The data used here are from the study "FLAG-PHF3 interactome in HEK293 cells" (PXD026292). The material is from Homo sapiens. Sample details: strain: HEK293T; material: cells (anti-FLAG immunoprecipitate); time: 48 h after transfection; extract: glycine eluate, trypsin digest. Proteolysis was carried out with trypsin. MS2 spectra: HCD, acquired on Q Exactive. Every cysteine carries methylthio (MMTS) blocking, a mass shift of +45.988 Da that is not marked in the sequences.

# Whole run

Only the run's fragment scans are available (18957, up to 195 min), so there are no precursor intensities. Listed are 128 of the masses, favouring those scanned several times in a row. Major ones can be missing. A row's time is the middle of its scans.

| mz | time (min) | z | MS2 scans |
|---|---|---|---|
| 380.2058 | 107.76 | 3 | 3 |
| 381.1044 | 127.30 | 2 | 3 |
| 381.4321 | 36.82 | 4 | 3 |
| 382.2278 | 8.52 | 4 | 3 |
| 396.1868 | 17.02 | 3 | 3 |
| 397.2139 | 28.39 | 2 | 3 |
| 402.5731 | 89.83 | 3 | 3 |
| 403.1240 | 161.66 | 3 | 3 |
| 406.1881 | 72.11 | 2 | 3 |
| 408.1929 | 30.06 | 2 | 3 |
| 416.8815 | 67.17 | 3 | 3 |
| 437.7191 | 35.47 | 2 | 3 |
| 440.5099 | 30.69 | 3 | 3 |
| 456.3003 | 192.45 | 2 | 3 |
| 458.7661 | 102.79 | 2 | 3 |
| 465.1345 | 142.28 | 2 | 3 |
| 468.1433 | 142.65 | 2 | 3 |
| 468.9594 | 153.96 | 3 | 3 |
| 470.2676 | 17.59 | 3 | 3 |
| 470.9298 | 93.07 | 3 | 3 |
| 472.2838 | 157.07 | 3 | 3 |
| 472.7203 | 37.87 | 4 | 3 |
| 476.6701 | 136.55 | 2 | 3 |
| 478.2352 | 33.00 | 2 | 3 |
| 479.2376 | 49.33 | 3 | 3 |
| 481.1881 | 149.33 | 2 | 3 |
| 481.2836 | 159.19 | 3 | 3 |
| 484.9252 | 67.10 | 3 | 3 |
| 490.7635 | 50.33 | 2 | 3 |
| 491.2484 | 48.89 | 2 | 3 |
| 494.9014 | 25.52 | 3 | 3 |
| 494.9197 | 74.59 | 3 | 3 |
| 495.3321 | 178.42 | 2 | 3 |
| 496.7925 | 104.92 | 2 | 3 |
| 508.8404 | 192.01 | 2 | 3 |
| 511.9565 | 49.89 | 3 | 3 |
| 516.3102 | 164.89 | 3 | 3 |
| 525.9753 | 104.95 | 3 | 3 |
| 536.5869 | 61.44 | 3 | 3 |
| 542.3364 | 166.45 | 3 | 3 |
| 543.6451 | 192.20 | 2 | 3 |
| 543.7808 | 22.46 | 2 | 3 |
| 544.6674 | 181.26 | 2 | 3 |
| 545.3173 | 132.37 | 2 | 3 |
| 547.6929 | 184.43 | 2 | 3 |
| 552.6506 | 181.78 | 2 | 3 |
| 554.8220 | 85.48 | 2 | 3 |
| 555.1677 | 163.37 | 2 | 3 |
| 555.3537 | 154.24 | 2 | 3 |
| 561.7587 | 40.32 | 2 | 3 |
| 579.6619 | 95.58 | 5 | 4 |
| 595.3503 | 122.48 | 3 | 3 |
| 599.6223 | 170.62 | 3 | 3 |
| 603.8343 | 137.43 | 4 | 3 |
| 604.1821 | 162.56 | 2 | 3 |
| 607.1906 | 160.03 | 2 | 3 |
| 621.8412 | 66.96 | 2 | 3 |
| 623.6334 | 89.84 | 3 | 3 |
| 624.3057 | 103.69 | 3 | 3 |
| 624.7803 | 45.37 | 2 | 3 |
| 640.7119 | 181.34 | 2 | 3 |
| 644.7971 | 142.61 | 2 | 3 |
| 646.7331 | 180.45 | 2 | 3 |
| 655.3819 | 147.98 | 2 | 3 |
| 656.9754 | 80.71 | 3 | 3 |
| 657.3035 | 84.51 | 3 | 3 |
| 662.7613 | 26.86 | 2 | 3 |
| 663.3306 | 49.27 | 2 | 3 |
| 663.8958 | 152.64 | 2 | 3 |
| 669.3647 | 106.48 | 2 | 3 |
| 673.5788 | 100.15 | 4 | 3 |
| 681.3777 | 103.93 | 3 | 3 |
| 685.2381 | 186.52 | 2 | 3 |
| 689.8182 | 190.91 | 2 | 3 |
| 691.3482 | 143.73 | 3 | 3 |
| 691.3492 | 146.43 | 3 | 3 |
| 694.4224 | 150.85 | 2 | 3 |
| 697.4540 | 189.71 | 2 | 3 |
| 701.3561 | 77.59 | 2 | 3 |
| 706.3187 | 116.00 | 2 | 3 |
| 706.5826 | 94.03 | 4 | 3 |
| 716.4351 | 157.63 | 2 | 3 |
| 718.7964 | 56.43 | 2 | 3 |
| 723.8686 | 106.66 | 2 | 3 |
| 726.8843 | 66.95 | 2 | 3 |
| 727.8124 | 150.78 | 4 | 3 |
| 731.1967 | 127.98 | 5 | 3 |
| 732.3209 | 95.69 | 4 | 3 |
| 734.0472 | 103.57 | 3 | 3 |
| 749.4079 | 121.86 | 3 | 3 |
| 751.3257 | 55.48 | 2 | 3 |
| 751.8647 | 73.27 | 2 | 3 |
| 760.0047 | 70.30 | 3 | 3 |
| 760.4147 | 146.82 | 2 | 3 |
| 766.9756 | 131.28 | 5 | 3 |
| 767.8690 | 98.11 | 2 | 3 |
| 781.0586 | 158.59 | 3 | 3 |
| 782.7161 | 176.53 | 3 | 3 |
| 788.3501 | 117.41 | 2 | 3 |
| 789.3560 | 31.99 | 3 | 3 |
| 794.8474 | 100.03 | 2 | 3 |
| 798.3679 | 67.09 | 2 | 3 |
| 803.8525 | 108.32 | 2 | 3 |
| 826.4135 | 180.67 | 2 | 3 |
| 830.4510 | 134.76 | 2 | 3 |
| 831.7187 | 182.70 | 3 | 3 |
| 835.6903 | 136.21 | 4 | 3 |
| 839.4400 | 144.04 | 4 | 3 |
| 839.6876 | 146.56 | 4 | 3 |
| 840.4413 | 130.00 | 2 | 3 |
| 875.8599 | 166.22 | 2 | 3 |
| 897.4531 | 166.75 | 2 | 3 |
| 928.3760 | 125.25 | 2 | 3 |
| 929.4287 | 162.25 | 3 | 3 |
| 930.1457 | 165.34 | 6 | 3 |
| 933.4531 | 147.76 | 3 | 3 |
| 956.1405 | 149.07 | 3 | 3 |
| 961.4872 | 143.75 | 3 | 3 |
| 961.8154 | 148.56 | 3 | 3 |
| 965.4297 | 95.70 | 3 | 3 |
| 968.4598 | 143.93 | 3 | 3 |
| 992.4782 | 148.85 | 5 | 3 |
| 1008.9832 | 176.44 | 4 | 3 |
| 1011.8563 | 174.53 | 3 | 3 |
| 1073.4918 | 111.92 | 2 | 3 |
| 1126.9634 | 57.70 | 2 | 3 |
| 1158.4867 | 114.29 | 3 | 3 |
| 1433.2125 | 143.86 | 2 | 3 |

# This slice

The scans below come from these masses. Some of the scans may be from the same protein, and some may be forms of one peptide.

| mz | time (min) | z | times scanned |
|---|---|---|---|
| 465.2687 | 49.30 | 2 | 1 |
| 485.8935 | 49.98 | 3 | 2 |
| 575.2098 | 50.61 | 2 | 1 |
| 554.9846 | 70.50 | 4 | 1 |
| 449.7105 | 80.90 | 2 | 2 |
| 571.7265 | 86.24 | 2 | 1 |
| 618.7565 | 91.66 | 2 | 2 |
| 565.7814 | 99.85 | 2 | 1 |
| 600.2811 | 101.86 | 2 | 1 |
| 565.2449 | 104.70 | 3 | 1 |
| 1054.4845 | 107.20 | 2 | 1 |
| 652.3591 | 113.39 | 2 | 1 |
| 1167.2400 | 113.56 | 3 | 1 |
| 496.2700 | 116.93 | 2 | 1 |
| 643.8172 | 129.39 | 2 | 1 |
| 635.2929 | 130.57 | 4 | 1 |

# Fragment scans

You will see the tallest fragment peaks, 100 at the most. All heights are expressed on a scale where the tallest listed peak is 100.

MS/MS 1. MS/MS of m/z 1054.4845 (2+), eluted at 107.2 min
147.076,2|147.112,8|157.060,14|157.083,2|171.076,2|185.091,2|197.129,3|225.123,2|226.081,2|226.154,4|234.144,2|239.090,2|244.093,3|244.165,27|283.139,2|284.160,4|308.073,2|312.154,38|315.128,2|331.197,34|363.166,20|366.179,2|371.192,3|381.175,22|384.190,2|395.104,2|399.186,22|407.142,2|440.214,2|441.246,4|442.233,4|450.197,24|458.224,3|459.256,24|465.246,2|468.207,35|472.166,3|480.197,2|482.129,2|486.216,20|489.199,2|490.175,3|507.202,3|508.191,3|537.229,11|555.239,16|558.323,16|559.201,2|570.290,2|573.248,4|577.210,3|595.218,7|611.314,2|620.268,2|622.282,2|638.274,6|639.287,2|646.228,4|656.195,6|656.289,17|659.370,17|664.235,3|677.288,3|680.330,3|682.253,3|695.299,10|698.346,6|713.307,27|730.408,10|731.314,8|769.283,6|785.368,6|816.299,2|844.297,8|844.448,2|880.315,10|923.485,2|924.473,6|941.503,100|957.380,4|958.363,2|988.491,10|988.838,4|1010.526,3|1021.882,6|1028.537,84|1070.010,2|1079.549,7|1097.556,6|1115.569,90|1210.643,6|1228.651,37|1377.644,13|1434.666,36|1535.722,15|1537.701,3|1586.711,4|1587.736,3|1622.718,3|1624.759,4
Sequence: [Gln->pyro-Glu]-QISSSSTGCLSSPNATVQSPK, 99%
Peak assignments:
  147.112 y1
  185.091 internal SP
  197.129 a2
  225.123 b2
  226.154 y2-H2O
  244.165 y2
  283.139 internal PNA
  284.160 a3
  308.073 internal TGC
  312.154 b3
  331.197 y3
  371.192 a4
  381.175 b4-H2O
  395.104 internal STGC
  399.186 b4
  407.142 internal GCLS
  441.246 y4-H2O
  442.233 y4-NH3
  458.224 a5
  459.256 y4
  468.207 b5-H2O
  486.216 b5
  555.239 b6-H2O
  558.323 y5
  573.248 b6
  611.314 internal PNATVQ
  656.289 b7-H2O
  659.370 y6
  713.307 b8-H2O
  730.408 y7
  731.314 b8
  844.448 y8
  880.315 b9
  923.485 y9-H2O
  924.473 y9-NH3
  941.503 y9
  1010.526 y10-H2O
  1028.537 y10
  1097.556 y11-H2O
  1115.569 y11
  1210.643 y12-H2O
  1228.651 y12
  1377.644 y13
  1434.666 y14
  1535.722 y15

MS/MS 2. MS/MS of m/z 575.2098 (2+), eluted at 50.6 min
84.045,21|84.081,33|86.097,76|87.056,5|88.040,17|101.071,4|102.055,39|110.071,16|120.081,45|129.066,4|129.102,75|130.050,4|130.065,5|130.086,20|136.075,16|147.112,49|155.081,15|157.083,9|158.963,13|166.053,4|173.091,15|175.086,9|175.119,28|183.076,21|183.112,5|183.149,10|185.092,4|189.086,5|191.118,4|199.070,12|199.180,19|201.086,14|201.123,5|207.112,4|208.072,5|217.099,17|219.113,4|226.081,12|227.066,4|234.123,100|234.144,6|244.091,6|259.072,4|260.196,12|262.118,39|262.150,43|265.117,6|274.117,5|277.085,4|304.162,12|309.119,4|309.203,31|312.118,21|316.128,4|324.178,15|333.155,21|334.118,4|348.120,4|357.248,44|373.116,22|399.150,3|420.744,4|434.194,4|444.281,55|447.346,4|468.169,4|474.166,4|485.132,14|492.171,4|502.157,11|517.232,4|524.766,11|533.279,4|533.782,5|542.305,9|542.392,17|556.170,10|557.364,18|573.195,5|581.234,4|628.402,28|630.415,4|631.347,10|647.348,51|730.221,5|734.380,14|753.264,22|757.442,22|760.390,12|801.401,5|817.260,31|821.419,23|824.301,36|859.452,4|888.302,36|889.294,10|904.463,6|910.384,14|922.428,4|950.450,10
Sequence: NFASCM[Oxidation]GDSR, 99%
Peak assignments:
  87.056 a1
  88.040 imm(D)
  120.081 imm(F)
  175.119 y1
  234.123 a2
  262.118 b2
  262.150 y2
  316.128 b3-NH3
  333.155 b3
  434.194 y4
  517.232 y5-CH4SO
  581.234 y5
  753.264 y7-CH4SO
  817.260 y7
  824.301 y8-CH4SO
  888.302 y8

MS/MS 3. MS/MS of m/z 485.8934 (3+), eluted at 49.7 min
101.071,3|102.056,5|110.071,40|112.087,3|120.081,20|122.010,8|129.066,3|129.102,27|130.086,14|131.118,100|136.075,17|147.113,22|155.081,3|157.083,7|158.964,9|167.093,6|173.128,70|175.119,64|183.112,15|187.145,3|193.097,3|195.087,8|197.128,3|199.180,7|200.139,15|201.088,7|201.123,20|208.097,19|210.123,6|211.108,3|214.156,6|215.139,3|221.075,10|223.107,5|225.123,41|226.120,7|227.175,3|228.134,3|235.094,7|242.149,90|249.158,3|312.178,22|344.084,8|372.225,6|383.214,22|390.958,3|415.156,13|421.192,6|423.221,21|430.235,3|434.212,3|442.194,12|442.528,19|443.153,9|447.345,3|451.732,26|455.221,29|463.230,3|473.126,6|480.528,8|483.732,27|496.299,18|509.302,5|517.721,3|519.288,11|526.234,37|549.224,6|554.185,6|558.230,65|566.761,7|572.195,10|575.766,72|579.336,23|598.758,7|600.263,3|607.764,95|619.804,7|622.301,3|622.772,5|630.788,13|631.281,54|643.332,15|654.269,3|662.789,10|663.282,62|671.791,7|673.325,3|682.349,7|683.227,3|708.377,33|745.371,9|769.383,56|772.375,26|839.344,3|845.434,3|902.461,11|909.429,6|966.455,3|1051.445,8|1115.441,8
Sequence: LQVCGHEM[Oxidation]LAHR, 99%
Peak assignments:
  101.071 imm(Q)
  102.056 imm(E)
  110.071 imm(H)
  112.087 imm(R-NH3)
  175.119 y1
  214.156 a2
  225.123 b2-NH3
  242.149 b2
  312.178 y2
  344.084 internal CGH
  383.214 y3
  423.221 y7-CH4SO++
  443.153 internal VCGH
  451.732 y8-CH4SO++
  455.221 y7++
  473.126 internal CGHE
  483.732 y8++
  496.299 y4
  526.234 y9-CH4SO++
  549.224 y9-H2O++
  558.230 y9++
  575.766 y10-CH4SO++
  579.336 y5-CH4SO
  598.758 y10-H2O++
  607.764 y10++
  643.332 y5
  662.789 y11-H2O++
  663.282 y11-NH3++
  671.791 y11++
  708.377 y6-CH4SO
  772.375 y6
  845.434 y7-CH4SO
  902.461 y8-CH4SO
  909.429 y7
  966.455 y8

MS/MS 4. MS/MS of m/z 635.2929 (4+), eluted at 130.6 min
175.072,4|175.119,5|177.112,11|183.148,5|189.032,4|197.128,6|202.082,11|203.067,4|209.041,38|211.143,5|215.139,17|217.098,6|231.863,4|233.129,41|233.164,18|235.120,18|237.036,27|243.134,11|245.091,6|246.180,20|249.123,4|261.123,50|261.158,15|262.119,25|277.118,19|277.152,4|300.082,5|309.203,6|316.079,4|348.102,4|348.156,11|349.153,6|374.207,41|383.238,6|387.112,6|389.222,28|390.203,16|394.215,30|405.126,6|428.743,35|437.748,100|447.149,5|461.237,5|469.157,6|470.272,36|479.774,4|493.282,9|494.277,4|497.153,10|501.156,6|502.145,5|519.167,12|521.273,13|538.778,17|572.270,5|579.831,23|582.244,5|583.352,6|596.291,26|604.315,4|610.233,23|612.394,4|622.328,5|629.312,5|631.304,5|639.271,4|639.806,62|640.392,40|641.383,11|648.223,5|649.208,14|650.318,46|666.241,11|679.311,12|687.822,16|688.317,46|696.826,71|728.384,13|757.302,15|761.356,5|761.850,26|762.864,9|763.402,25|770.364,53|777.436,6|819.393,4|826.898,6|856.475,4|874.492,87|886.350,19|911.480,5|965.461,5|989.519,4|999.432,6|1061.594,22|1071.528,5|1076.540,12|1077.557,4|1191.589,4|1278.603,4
Sequence: CSPYLFEIFNSDSDPHGISHVK, 99%
Peak assignments:
  175.072 internal SD-CO
  202.082 internal NS
  203.067 internal SD
  209.041 a2
  215.139 internal EI-CO
  233.129 internal PY-CO
  233.164 internal LF-CO
  235.120 internal PH
  237.036 b2
  243.134 internal EI
  246.180 y2
  249.123 internal FE-CO
  261.123 internal PY
  261.158 internal LF
  262.119 internal FN
  277.118 internal FE
  277.152 internal YL
  316.079 b3-H2O
  348.156 internal SPY
  349.153 internal FNS
  374.207 internal PYL
  383.238 y3
  389.222 y7++
  390.203 internal LFE
  405.126 internal SDSD
  428.743 y8-H2O++
  437.748 y8++
  461.237 internal SPYL
  469.157 a4
  470.272 y4
  497.153 b4
  521.273 internal PYLF
  538.778 y10++
  582.244 a5
  583.352 y5
  596.291 y11++
  610.233 b5
  629.312 internal PHGISH
  631.304 y12-NH3++
  639.806 y12++
  650.318 internal PYLFE
  687.822 y13-H2O++
  688.317 y13-NH3++
  696.826 y13++
  757.302 b6
  761.356 y14-H2O++
  761.850 y14-NH3++
  763.402 internal PYLFEI
  770.364 y14++
  777.436 y7
  826.898 y15++
  856.475 y8-H2O
  874.492 y8
  886.350 b7
  989.519 y9
  999.432 b8
  1076.540 y10
  1191.589 y11
  1278.603 y12

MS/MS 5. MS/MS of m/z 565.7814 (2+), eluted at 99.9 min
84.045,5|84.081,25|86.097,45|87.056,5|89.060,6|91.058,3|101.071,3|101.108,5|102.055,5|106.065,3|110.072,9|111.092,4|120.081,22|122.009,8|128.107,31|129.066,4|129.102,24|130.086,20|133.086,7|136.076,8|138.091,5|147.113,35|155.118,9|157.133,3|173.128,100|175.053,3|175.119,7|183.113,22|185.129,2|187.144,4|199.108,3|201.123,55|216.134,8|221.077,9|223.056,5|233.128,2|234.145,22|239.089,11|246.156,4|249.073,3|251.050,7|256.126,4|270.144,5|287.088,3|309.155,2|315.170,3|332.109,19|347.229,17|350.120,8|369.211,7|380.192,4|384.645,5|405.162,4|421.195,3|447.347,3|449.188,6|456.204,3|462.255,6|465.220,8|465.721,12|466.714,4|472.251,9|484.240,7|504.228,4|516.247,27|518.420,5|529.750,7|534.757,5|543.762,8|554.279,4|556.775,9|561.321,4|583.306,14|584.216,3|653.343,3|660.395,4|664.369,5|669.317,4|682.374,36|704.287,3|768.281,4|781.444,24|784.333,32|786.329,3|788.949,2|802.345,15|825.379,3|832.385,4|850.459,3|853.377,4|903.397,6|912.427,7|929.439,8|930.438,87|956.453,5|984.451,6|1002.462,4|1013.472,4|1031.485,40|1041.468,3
Sequence: VTCVVVDISK and a sodium ion in place of a proton (+21.982 Da), position not fixed by the fragments, 90%
Peak assignments:
  84.081 imm(K-NH3)
  86.097 imm(L/I)
  101.108 imm(K)
  129.102 y1-H2O
  130.086 y1-NH3
  147.113 y1
  173.128 a2
  183.113 b2-H2O
  201.123 b2
  216.134 y2-H2O
  221.077 internal CV-CO
  223.056 internal TC-CO
  234.145 y2
  249.073 internal CV
  251.050 internal TC
  332.109 b3-H2O
  347.229 y3
  350.120 b3
  421.195 a4
  449.188 b4
  465.721 y8++
  484.240 y4
  516.247 y9++
  556.775 parent-H2O++
  583.306 y5
  664.369 y6-H2O
  682.374 y6
  781.444 y7
  784.333 b7
  912.427 y8-H2O
  930.438 y8
  956.453 a9
  984.451 b9
  1013.472 y9-H2O
  1031.485 y9

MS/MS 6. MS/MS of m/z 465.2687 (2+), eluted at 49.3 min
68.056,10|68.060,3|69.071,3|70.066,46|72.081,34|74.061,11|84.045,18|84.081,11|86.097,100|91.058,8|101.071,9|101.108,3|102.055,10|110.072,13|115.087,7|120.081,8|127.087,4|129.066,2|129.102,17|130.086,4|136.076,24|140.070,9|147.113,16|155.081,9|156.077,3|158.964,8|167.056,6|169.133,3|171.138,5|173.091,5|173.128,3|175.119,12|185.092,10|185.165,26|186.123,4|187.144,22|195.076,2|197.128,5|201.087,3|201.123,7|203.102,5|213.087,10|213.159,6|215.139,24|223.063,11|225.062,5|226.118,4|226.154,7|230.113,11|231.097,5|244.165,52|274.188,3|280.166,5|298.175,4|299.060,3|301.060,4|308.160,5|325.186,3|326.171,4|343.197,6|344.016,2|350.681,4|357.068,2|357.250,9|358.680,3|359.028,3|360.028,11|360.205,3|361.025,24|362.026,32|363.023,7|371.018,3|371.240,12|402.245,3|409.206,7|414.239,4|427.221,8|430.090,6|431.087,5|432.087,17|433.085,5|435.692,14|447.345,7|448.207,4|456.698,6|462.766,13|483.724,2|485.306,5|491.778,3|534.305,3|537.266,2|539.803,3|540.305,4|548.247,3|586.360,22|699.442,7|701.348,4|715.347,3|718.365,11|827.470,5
Sequence: ETITQIPK, 99%
Peak assignments:
  70.066 imm(P)
  74.061 imm(T)
  84.045 imm(E-H2O)
  84.081 imm(K-NH3)
  86.097 imm(L/I)
  101.071 imm(Q)
  101.108 imm(K)
  102.055 a1
  129.102 y1-H2O
  130.086 y1-NH3
  147.113 y1
  203.102 a2
  213.087 b2-H2O
  226.154 y2-H2O
  231.097 b2
  244.165 y2
  325.186 internal ITQ-H2O
  326.171 b3-H2O
  343.197 internal ITQ
  357.250 y3
  427.221 b4-H2O
  485.306 y4
  586.360 y5
  699.442 y6

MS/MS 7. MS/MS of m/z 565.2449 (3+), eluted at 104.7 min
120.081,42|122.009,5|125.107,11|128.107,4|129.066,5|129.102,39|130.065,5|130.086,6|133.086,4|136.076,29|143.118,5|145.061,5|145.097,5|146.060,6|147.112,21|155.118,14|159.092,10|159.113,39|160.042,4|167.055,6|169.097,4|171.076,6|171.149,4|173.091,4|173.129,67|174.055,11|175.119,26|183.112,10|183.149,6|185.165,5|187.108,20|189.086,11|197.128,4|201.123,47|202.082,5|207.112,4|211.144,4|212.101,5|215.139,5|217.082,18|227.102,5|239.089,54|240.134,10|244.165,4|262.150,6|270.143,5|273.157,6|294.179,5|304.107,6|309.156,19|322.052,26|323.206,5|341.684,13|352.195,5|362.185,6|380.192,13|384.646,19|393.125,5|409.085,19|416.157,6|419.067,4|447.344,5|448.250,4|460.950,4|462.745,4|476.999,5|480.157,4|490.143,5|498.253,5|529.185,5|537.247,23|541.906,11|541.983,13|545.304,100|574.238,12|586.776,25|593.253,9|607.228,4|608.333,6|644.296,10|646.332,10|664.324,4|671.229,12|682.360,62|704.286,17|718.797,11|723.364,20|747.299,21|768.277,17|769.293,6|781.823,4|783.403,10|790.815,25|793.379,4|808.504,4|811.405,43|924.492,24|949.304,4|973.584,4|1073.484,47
Sequence: LSGCDVCLEHPSVSR, 99%
Peak assignments:
  145.061 internal SG
  159.113 internal SV-CO
  169.097 internal SV-H2O
  173.129 a2
  175.119 y1
  183.112 b2-H2O
  187.108 internal SV
  201.123 b2
  240.134 b3-H2O
  262.150 y2
  273.157 y5++
  322.052 internal GCD
  341.684 y6++
  362.185 internal LEH-H2O
  380.192 internal LEH
  409.085 internal SGCD
  448.250 y4
  462.745 y8++
  529.185 internal CLEH
  537.247 y9++
  545.304 y5
  586.776 y10++
  644.296 y11++
  682.360 y6
  718.797 y12++
  747.299 y13++
  781.823 y14-H2O++
  790.815 y14++
  793.379 y7-H2O
  811.405 y7
  924.492 y8
  1073.484 y9

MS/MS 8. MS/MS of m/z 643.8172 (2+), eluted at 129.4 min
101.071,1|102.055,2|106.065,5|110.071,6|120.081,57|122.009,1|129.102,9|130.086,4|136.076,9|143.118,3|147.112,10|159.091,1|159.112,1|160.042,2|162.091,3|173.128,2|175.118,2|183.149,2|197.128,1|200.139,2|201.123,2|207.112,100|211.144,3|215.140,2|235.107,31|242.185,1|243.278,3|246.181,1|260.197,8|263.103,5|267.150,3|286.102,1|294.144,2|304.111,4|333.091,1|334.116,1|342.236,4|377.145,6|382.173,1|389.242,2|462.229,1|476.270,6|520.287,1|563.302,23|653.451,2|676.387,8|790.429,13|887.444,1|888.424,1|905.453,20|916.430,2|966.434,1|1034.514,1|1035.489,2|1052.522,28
Sequence: SFFDNISSELK, 99%
Peak assignments:
  102.055 imm(E)
  120.081 imm(F)
  129.102 y1-H2O
  130.086 y1-NH3
  147.112 y1
  173.128 internal IS-CO
  201.123 internal IS
  207.112 a2
  235.107 b2
  242.185 y2-H2O
  260.197 y2
  263.103 internal FD
  286.102 internal SSE-H2O
  304.111 internal SSE
  377.145 internal FDN
  382.173 b3
  389.242 y3
  476.270 y4
  563.302 y5
  676.387 y6
  790.429 y7
  887.444 y8-H2O
  888.424 y8-NH3
  905.453 y8
  1034.514 y9-H2O
  1035.489 y9-NH3
  1052.522 y9

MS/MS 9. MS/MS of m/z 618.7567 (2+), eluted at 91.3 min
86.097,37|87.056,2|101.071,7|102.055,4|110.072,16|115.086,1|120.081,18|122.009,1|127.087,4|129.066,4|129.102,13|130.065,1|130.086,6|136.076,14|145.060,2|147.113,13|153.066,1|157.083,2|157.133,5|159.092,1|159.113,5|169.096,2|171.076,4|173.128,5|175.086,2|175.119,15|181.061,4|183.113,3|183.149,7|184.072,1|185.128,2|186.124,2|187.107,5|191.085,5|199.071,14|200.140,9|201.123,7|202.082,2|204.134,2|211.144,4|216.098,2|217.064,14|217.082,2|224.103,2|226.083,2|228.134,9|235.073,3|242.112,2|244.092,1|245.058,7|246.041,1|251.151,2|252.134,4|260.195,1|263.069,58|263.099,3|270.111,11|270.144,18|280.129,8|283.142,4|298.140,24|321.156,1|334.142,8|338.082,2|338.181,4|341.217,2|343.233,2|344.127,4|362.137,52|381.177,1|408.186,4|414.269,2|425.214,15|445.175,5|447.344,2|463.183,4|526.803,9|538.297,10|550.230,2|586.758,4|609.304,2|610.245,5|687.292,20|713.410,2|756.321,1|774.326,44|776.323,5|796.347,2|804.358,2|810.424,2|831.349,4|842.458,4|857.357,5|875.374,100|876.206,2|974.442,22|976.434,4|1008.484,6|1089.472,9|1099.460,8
Sequence: M[Oxidation]DVTSCISYR, 99%
Peak assignments:
  86.097 imm(L/I)
  136.076 imm(Y)
  173.128 internal VT-CO
  175.119 y1
  183.113 internal VT-H2O
  199.071 b2-CH4SO
  201.123 internal VT
  235.073 a2
  245.058 b2-H2O
  263.069 b2
  298.140 b3-CH4SO
  321.156 y2-NH3
  334.142 a3
  338.082 internal TSC
  338.181 y2
  344.127 b3-H2O
  362.137 b3
  408.186 y3-NH3
  425.214 y3
  445.175 b4-H2O
  463.183 b4
  538.297 y4
  586.758 parent-CH4SO++
  610.245 parent-NH3++
  687.292 y5
  756.321 y6-H2O
  774.326 y6
  857.357 y7-H2O
  875.374 y7
  974.442 y8
  1089.472 y9

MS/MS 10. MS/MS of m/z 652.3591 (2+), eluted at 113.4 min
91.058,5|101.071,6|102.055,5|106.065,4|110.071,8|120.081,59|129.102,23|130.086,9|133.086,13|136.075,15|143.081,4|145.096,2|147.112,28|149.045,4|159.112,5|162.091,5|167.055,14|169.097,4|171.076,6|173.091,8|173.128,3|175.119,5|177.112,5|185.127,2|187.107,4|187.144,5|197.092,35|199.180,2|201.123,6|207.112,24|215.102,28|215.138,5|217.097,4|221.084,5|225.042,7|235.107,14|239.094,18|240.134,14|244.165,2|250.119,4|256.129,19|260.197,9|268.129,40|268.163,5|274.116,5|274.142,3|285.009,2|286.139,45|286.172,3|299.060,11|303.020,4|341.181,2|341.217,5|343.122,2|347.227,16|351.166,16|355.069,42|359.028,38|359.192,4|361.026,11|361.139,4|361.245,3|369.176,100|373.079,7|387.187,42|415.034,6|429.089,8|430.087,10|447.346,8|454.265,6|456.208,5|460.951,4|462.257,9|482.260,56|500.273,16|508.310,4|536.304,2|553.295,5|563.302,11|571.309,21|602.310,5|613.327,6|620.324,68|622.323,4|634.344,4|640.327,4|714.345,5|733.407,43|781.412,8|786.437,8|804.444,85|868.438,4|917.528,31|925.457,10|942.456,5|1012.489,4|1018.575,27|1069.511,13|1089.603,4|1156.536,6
Sequence: [Acetyl]-ATATIALGTDSIK, 99%
Peak assignments:
  129.102 y1-H2O
  130.086 y1-NH3
  145.096 internal TA-CO
  147.112 y1
  173.091 internal TA
  173.128 internal SI-CO
  185.127 internal IA
  187.107 a2
  187.144 internal TI-CO
  197.092 b2-H2O
  201.123 internal SI
  215.102 b2
  215.138 internal TI
  260.197 y2
  268.129 b3-H2O
  286.139 b3
  347.227 y3
  359.192 a4
  369.176 b4-H2O
  387.187 b4
  462.257 y4
  482.260 b5-H2O
  500.273 b5
  536.304 y11-H2O++
  553.295 b6-H2O
  563.302 y5
  571.309 b6
  602.310 y6-H2O
  620.324 y6
  733.407 y7
  786.437 y8-H2O
  804.444 y8
  917.528 y9
  1018.575 y10
  1089.603 y11

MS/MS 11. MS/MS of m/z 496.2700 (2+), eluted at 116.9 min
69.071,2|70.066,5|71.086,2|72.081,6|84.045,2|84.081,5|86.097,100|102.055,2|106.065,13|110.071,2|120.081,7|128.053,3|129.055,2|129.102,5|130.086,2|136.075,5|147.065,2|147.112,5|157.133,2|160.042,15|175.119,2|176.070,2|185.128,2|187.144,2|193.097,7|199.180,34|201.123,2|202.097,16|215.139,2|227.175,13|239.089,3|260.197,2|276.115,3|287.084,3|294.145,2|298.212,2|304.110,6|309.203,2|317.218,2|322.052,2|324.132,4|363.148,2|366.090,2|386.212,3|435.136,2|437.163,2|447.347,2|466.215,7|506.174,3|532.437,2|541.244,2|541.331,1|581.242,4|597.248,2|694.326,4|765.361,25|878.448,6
Sequence: ILALDCGLK, 99%
Peak assignments:
  84.081 imm(K-NH3)
  86.097 imm(L/I)
  129.102 y1-H2O
  130.086 y1-NH3
  147.112 y1
  157.133 internal LA-CO
  185.128 internal LA
  199.180 a2
  227.175 b2
  260.197 y2
  298.212 b3
  317.218 y3
  322.052 internal DCG
  435.136 internal LDCG
  466.215 y4
  581.242 y5
  694.326 y6
  765.361 y7
  878.448 y8

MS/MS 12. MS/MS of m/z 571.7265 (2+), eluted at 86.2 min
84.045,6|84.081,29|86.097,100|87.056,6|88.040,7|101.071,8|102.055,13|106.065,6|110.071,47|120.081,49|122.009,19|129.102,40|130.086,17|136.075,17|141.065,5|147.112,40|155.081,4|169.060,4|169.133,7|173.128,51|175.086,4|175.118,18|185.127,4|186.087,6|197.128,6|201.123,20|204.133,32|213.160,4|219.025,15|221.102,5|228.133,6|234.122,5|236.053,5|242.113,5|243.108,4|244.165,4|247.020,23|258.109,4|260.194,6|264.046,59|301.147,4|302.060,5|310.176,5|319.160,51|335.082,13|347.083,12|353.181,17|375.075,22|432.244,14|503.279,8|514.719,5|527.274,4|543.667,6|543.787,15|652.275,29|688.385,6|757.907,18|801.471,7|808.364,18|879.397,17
Sequence: CNAGVCALN[Deamidated]GK, 99%
Peak assignments:
  84.081 imm(K-NH3)
  86.097 imm(L/I)
  87.056 imm(N)
  122.009 a1
  129.102 y1-H2O
  130.086 y1-NH3
  147.112 y1
  185.127 internal AL
  186.087 internal NA
  204.133 y2
  228.133 internal AGV
  236.053 a2
  243.108 internal NAG
  247.020 b2-NH3
  264.046 b2
  301.147 y3-H2O
  319.160 y3
  335.082 b3
  375.075 b4-NH3
  432.244 y4
  503.279 y5
  652.275 y6
  808.364 y8
  879.397 y9

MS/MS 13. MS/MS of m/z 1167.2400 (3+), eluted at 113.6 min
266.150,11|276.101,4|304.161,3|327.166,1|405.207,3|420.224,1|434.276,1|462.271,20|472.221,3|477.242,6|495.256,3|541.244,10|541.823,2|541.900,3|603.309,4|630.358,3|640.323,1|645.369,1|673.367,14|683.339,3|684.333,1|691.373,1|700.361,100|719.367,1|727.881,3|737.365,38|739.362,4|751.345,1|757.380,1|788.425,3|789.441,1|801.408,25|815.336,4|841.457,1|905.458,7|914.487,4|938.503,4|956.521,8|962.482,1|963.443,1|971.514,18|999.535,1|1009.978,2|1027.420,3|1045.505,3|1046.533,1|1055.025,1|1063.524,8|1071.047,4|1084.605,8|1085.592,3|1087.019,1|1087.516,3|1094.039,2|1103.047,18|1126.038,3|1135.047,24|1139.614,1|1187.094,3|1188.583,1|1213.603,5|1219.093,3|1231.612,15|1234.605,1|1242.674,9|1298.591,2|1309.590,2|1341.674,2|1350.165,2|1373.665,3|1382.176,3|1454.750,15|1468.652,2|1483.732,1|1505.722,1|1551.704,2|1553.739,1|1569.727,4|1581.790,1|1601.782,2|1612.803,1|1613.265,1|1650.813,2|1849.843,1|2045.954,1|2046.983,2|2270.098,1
Sequence: GAM[Oxidation]PPAPVPAGTPAPPGPATMM[Dioxidation]PDGTLGLTPPTTER, 50% / GAM[Oxidation]PPAPVPAGTPAPPGPATM[Dioxidation]MPDGTLGLTPPTTER, 35%
Positional isomers that this scan does not fully resolve.
Peak assignments for the leading candidate:
  266.150 internal PPA
  276.101 b3
  304.161 y2
  327.166 internal PAGT
  405.207 y3
  420.224 internal PAPPG
  462.271 internal PPAPV
  477.242 b6-CH4SO
  495.256 internal PAGTPA
  541.244 b6
  603.309 y5
  673.367 b8-CH4SO
  683.339 y6-NH3
  700.361 y6
  727.881 y14++
  737.365 b8
  801.408 y7
  841.457 b10-CH4SO
  905.458 b10
  914.487 y8
  962.482 b11
  971.514 y9
  1045.505 b12-H2O
  1063.524 b12
  1084.605 y10
  1126.038 y22-H2O++
  1135.047 y22++
  1213.603 b14-H2O
  1219.093 y24++
  1231.612 b14
  1242.674 y12
  1373.665 y28-NH3++
  1382.176 y28++
  1454.750 y14
  1612.803 y33++
  1650.813 b19
  2045.954 b22

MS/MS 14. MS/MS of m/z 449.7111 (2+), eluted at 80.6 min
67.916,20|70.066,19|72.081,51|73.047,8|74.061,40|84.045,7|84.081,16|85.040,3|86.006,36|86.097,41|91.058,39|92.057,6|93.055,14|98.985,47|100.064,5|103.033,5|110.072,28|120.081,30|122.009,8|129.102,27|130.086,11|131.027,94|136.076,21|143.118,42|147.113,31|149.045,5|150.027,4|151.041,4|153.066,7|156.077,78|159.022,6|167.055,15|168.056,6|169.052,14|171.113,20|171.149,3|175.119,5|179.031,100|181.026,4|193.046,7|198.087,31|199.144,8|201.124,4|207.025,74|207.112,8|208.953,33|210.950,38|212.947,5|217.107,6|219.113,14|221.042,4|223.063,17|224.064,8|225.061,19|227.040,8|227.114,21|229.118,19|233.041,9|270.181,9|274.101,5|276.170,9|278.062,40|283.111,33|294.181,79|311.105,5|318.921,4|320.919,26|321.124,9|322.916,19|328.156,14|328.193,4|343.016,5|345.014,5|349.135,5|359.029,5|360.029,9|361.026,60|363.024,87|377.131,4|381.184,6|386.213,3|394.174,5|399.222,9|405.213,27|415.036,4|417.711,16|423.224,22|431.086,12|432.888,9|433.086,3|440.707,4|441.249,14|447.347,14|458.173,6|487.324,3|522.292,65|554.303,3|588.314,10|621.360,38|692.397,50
Sequence: GCAVVEFK, 99%
Peak assignments:
  72.081 imm(V)
  84.045 imm(E-H2O)
  84.081 imm(K-NH3)
  120.081 imm(F)
  129.102 y1-H2O
  130.086 y1-NH3
  147.113 y1
  179.031 a2
  207.025 b2
  270.181 internal AVV
  276.170 y2-H2O
  278.062 b3
  294.181 y2
  349.135 a4
  377.131 b4
  399.222 internal AVVE
  405.213 y3-H2O
  423.224 y3
  440.707 parent-H2O++
  522.292 y4
  621.360 y5
  692.397 y6

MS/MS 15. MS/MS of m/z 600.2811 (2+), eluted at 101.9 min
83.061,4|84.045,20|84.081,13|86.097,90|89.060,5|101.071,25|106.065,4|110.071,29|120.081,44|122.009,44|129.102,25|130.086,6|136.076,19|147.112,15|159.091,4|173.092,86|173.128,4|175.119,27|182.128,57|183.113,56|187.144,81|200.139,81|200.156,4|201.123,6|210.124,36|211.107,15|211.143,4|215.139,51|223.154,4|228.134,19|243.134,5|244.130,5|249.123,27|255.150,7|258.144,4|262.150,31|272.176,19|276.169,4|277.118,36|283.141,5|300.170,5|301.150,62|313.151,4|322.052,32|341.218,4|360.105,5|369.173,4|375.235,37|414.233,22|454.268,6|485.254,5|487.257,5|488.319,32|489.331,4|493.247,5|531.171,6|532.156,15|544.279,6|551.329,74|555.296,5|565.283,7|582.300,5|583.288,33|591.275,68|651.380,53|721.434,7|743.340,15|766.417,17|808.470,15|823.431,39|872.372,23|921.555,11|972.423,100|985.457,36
Sequence: QVCGDYLLSR, 99%
Peak assignments:
  84.045 imm(Q-NH3)
  86.097 imm(L/I)
  101.071 a1
  136.076 imm(Y)
  175.119 y1
  200.139 a2
  210.124 b2-H2O
  211.107 b2-NH3
  228.134 b2
  262.150 y2
  322.052 internal CGD
  360.105 b3-NH3
  375.235 y3
  488.319 y4
  531.171 b5-H2O
  532.156 b5-NH3
  591.275 parent-H2O++
  651.380 y5
  766.417 y6
  823.431 y7
  972.423 y8
Probably co-isolated: TLLEEEYFR [z=2] - b2 215.139, y3 485.254, y5 743.340, y6 872.372, y7 985.457

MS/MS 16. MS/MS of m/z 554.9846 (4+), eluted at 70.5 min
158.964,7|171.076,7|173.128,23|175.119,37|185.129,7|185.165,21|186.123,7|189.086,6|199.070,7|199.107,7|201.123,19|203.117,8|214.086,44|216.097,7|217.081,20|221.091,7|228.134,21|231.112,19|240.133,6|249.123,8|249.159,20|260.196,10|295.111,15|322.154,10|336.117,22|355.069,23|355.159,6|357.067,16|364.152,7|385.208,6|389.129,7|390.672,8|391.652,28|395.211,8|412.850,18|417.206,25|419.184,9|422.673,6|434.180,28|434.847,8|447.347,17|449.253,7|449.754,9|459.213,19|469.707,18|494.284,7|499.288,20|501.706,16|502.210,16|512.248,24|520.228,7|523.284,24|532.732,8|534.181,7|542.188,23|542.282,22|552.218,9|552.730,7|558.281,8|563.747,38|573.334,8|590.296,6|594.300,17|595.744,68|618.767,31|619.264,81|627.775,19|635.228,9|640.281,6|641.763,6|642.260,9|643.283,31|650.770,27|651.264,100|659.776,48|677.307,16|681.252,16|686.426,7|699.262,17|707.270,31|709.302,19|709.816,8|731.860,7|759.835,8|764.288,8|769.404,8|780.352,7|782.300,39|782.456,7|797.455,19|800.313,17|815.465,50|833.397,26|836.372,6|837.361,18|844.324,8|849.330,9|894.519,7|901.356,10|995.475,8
Sequence: YGDSEFTVQSTTGHCVHM[Oxidation]R, 99%
Peak assignments:
  175.119 y1
  221.091 b2
  322.154 y2
  336.117 b3
  364.152 internal SEF
  389.129 internal GDSE
  390.672 y6-CH4SO++
  422.673 y6++
  459.213 y3
  469.707 y8-CH4SO++
  494.284 y4-CH4SO
  501.706 y8++
  502.210 y8++ M+1
  534.181 b5-H2O
  558.281 y4
  563.747 y10-CH4SO++
  595.744 y10++
  627.775 y11-CH4SO++
  643.283 y5-CH4SO
  650.770 y11-H2O++
  651.264 y11-NH3++
  659.776 y11++
  677.307 y12-CH4SO++
  681.252 b6-H2O
  699.262 b6
  707.270 y5
  709.302 y12++
  759.835 y13++
  782.300 b7-H2O
  800.313 b7
  837.361 y7-CH4SO
  901.356 y7

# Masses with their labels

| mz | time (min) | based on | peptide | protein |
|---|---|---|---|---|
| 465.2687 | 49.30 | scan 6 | ETITQIPK | CWF19L2 |
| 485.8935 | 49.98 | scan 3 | LQVCGHEM[Oxidation]LAHR | IVNS1ABP |
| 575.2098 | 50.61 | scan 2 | NFASCM[Oxidation]GDSR | IVNS1ABP |
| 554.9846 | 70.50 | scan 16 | YGDSEFTVQSTTGHCVHM[Oxidation]R | HNRNPF |
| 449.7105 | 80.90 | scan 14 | GCAVVEFK | HNRNPM |
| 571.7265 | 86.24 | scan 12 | CNAGVCALN[Deamidated]GK | IVNS1ABP |
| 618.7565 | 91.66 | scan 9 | M[Oxidation]DVTSCISYR | IVNS1ABP |
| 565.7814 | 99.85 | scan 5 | VTCVVVDISK, carrying a sodium ion in place of a proton (+21.982 Da) at an undetermined site | - |
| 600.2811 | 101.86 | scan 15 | QVCGDYLLSR | IVNS1ABP |
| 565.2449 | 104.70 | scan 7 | LSGCDVCLEHPSVSR | SLC4A1AP |
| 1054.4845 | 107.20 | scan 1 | [Gln->pyro-Glu]-QISSSSTGCLSSPNATVQSPK | IVNS1ABP |
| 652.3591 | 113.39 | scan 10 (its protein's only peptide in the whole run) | [Acetyl]-ATATIALGTDSIK | PUF60 (rests on one peptide) |
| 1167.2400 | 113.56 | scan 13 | GAM[Oxidation]PPAPVPAGTPAPPGPATMM[Dioxidation]PDGTLGLTPPTTER (site uncertain) | NONO |
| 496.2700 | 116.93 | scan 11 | ILALDCGLK | CAD |
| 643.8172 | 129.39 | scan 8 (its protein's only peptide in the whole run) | SFFDNISSELK | LSM14B (rests on one peptide) |
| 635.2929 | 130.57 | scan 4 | CSPYLFEIFNSDSDPHGISHVK | IVNS1ABP |

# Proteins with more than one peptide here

- Scans 1, 2, 3, 4, 9, 12 and 15: 7 peptides of Influenza virus NS1A-binding protein (IVNS1ABP, Q9Y6Y0). These scans cover residues 36-47, 53-74, 119-148, 266-286 and 454-464 of its 642 residues.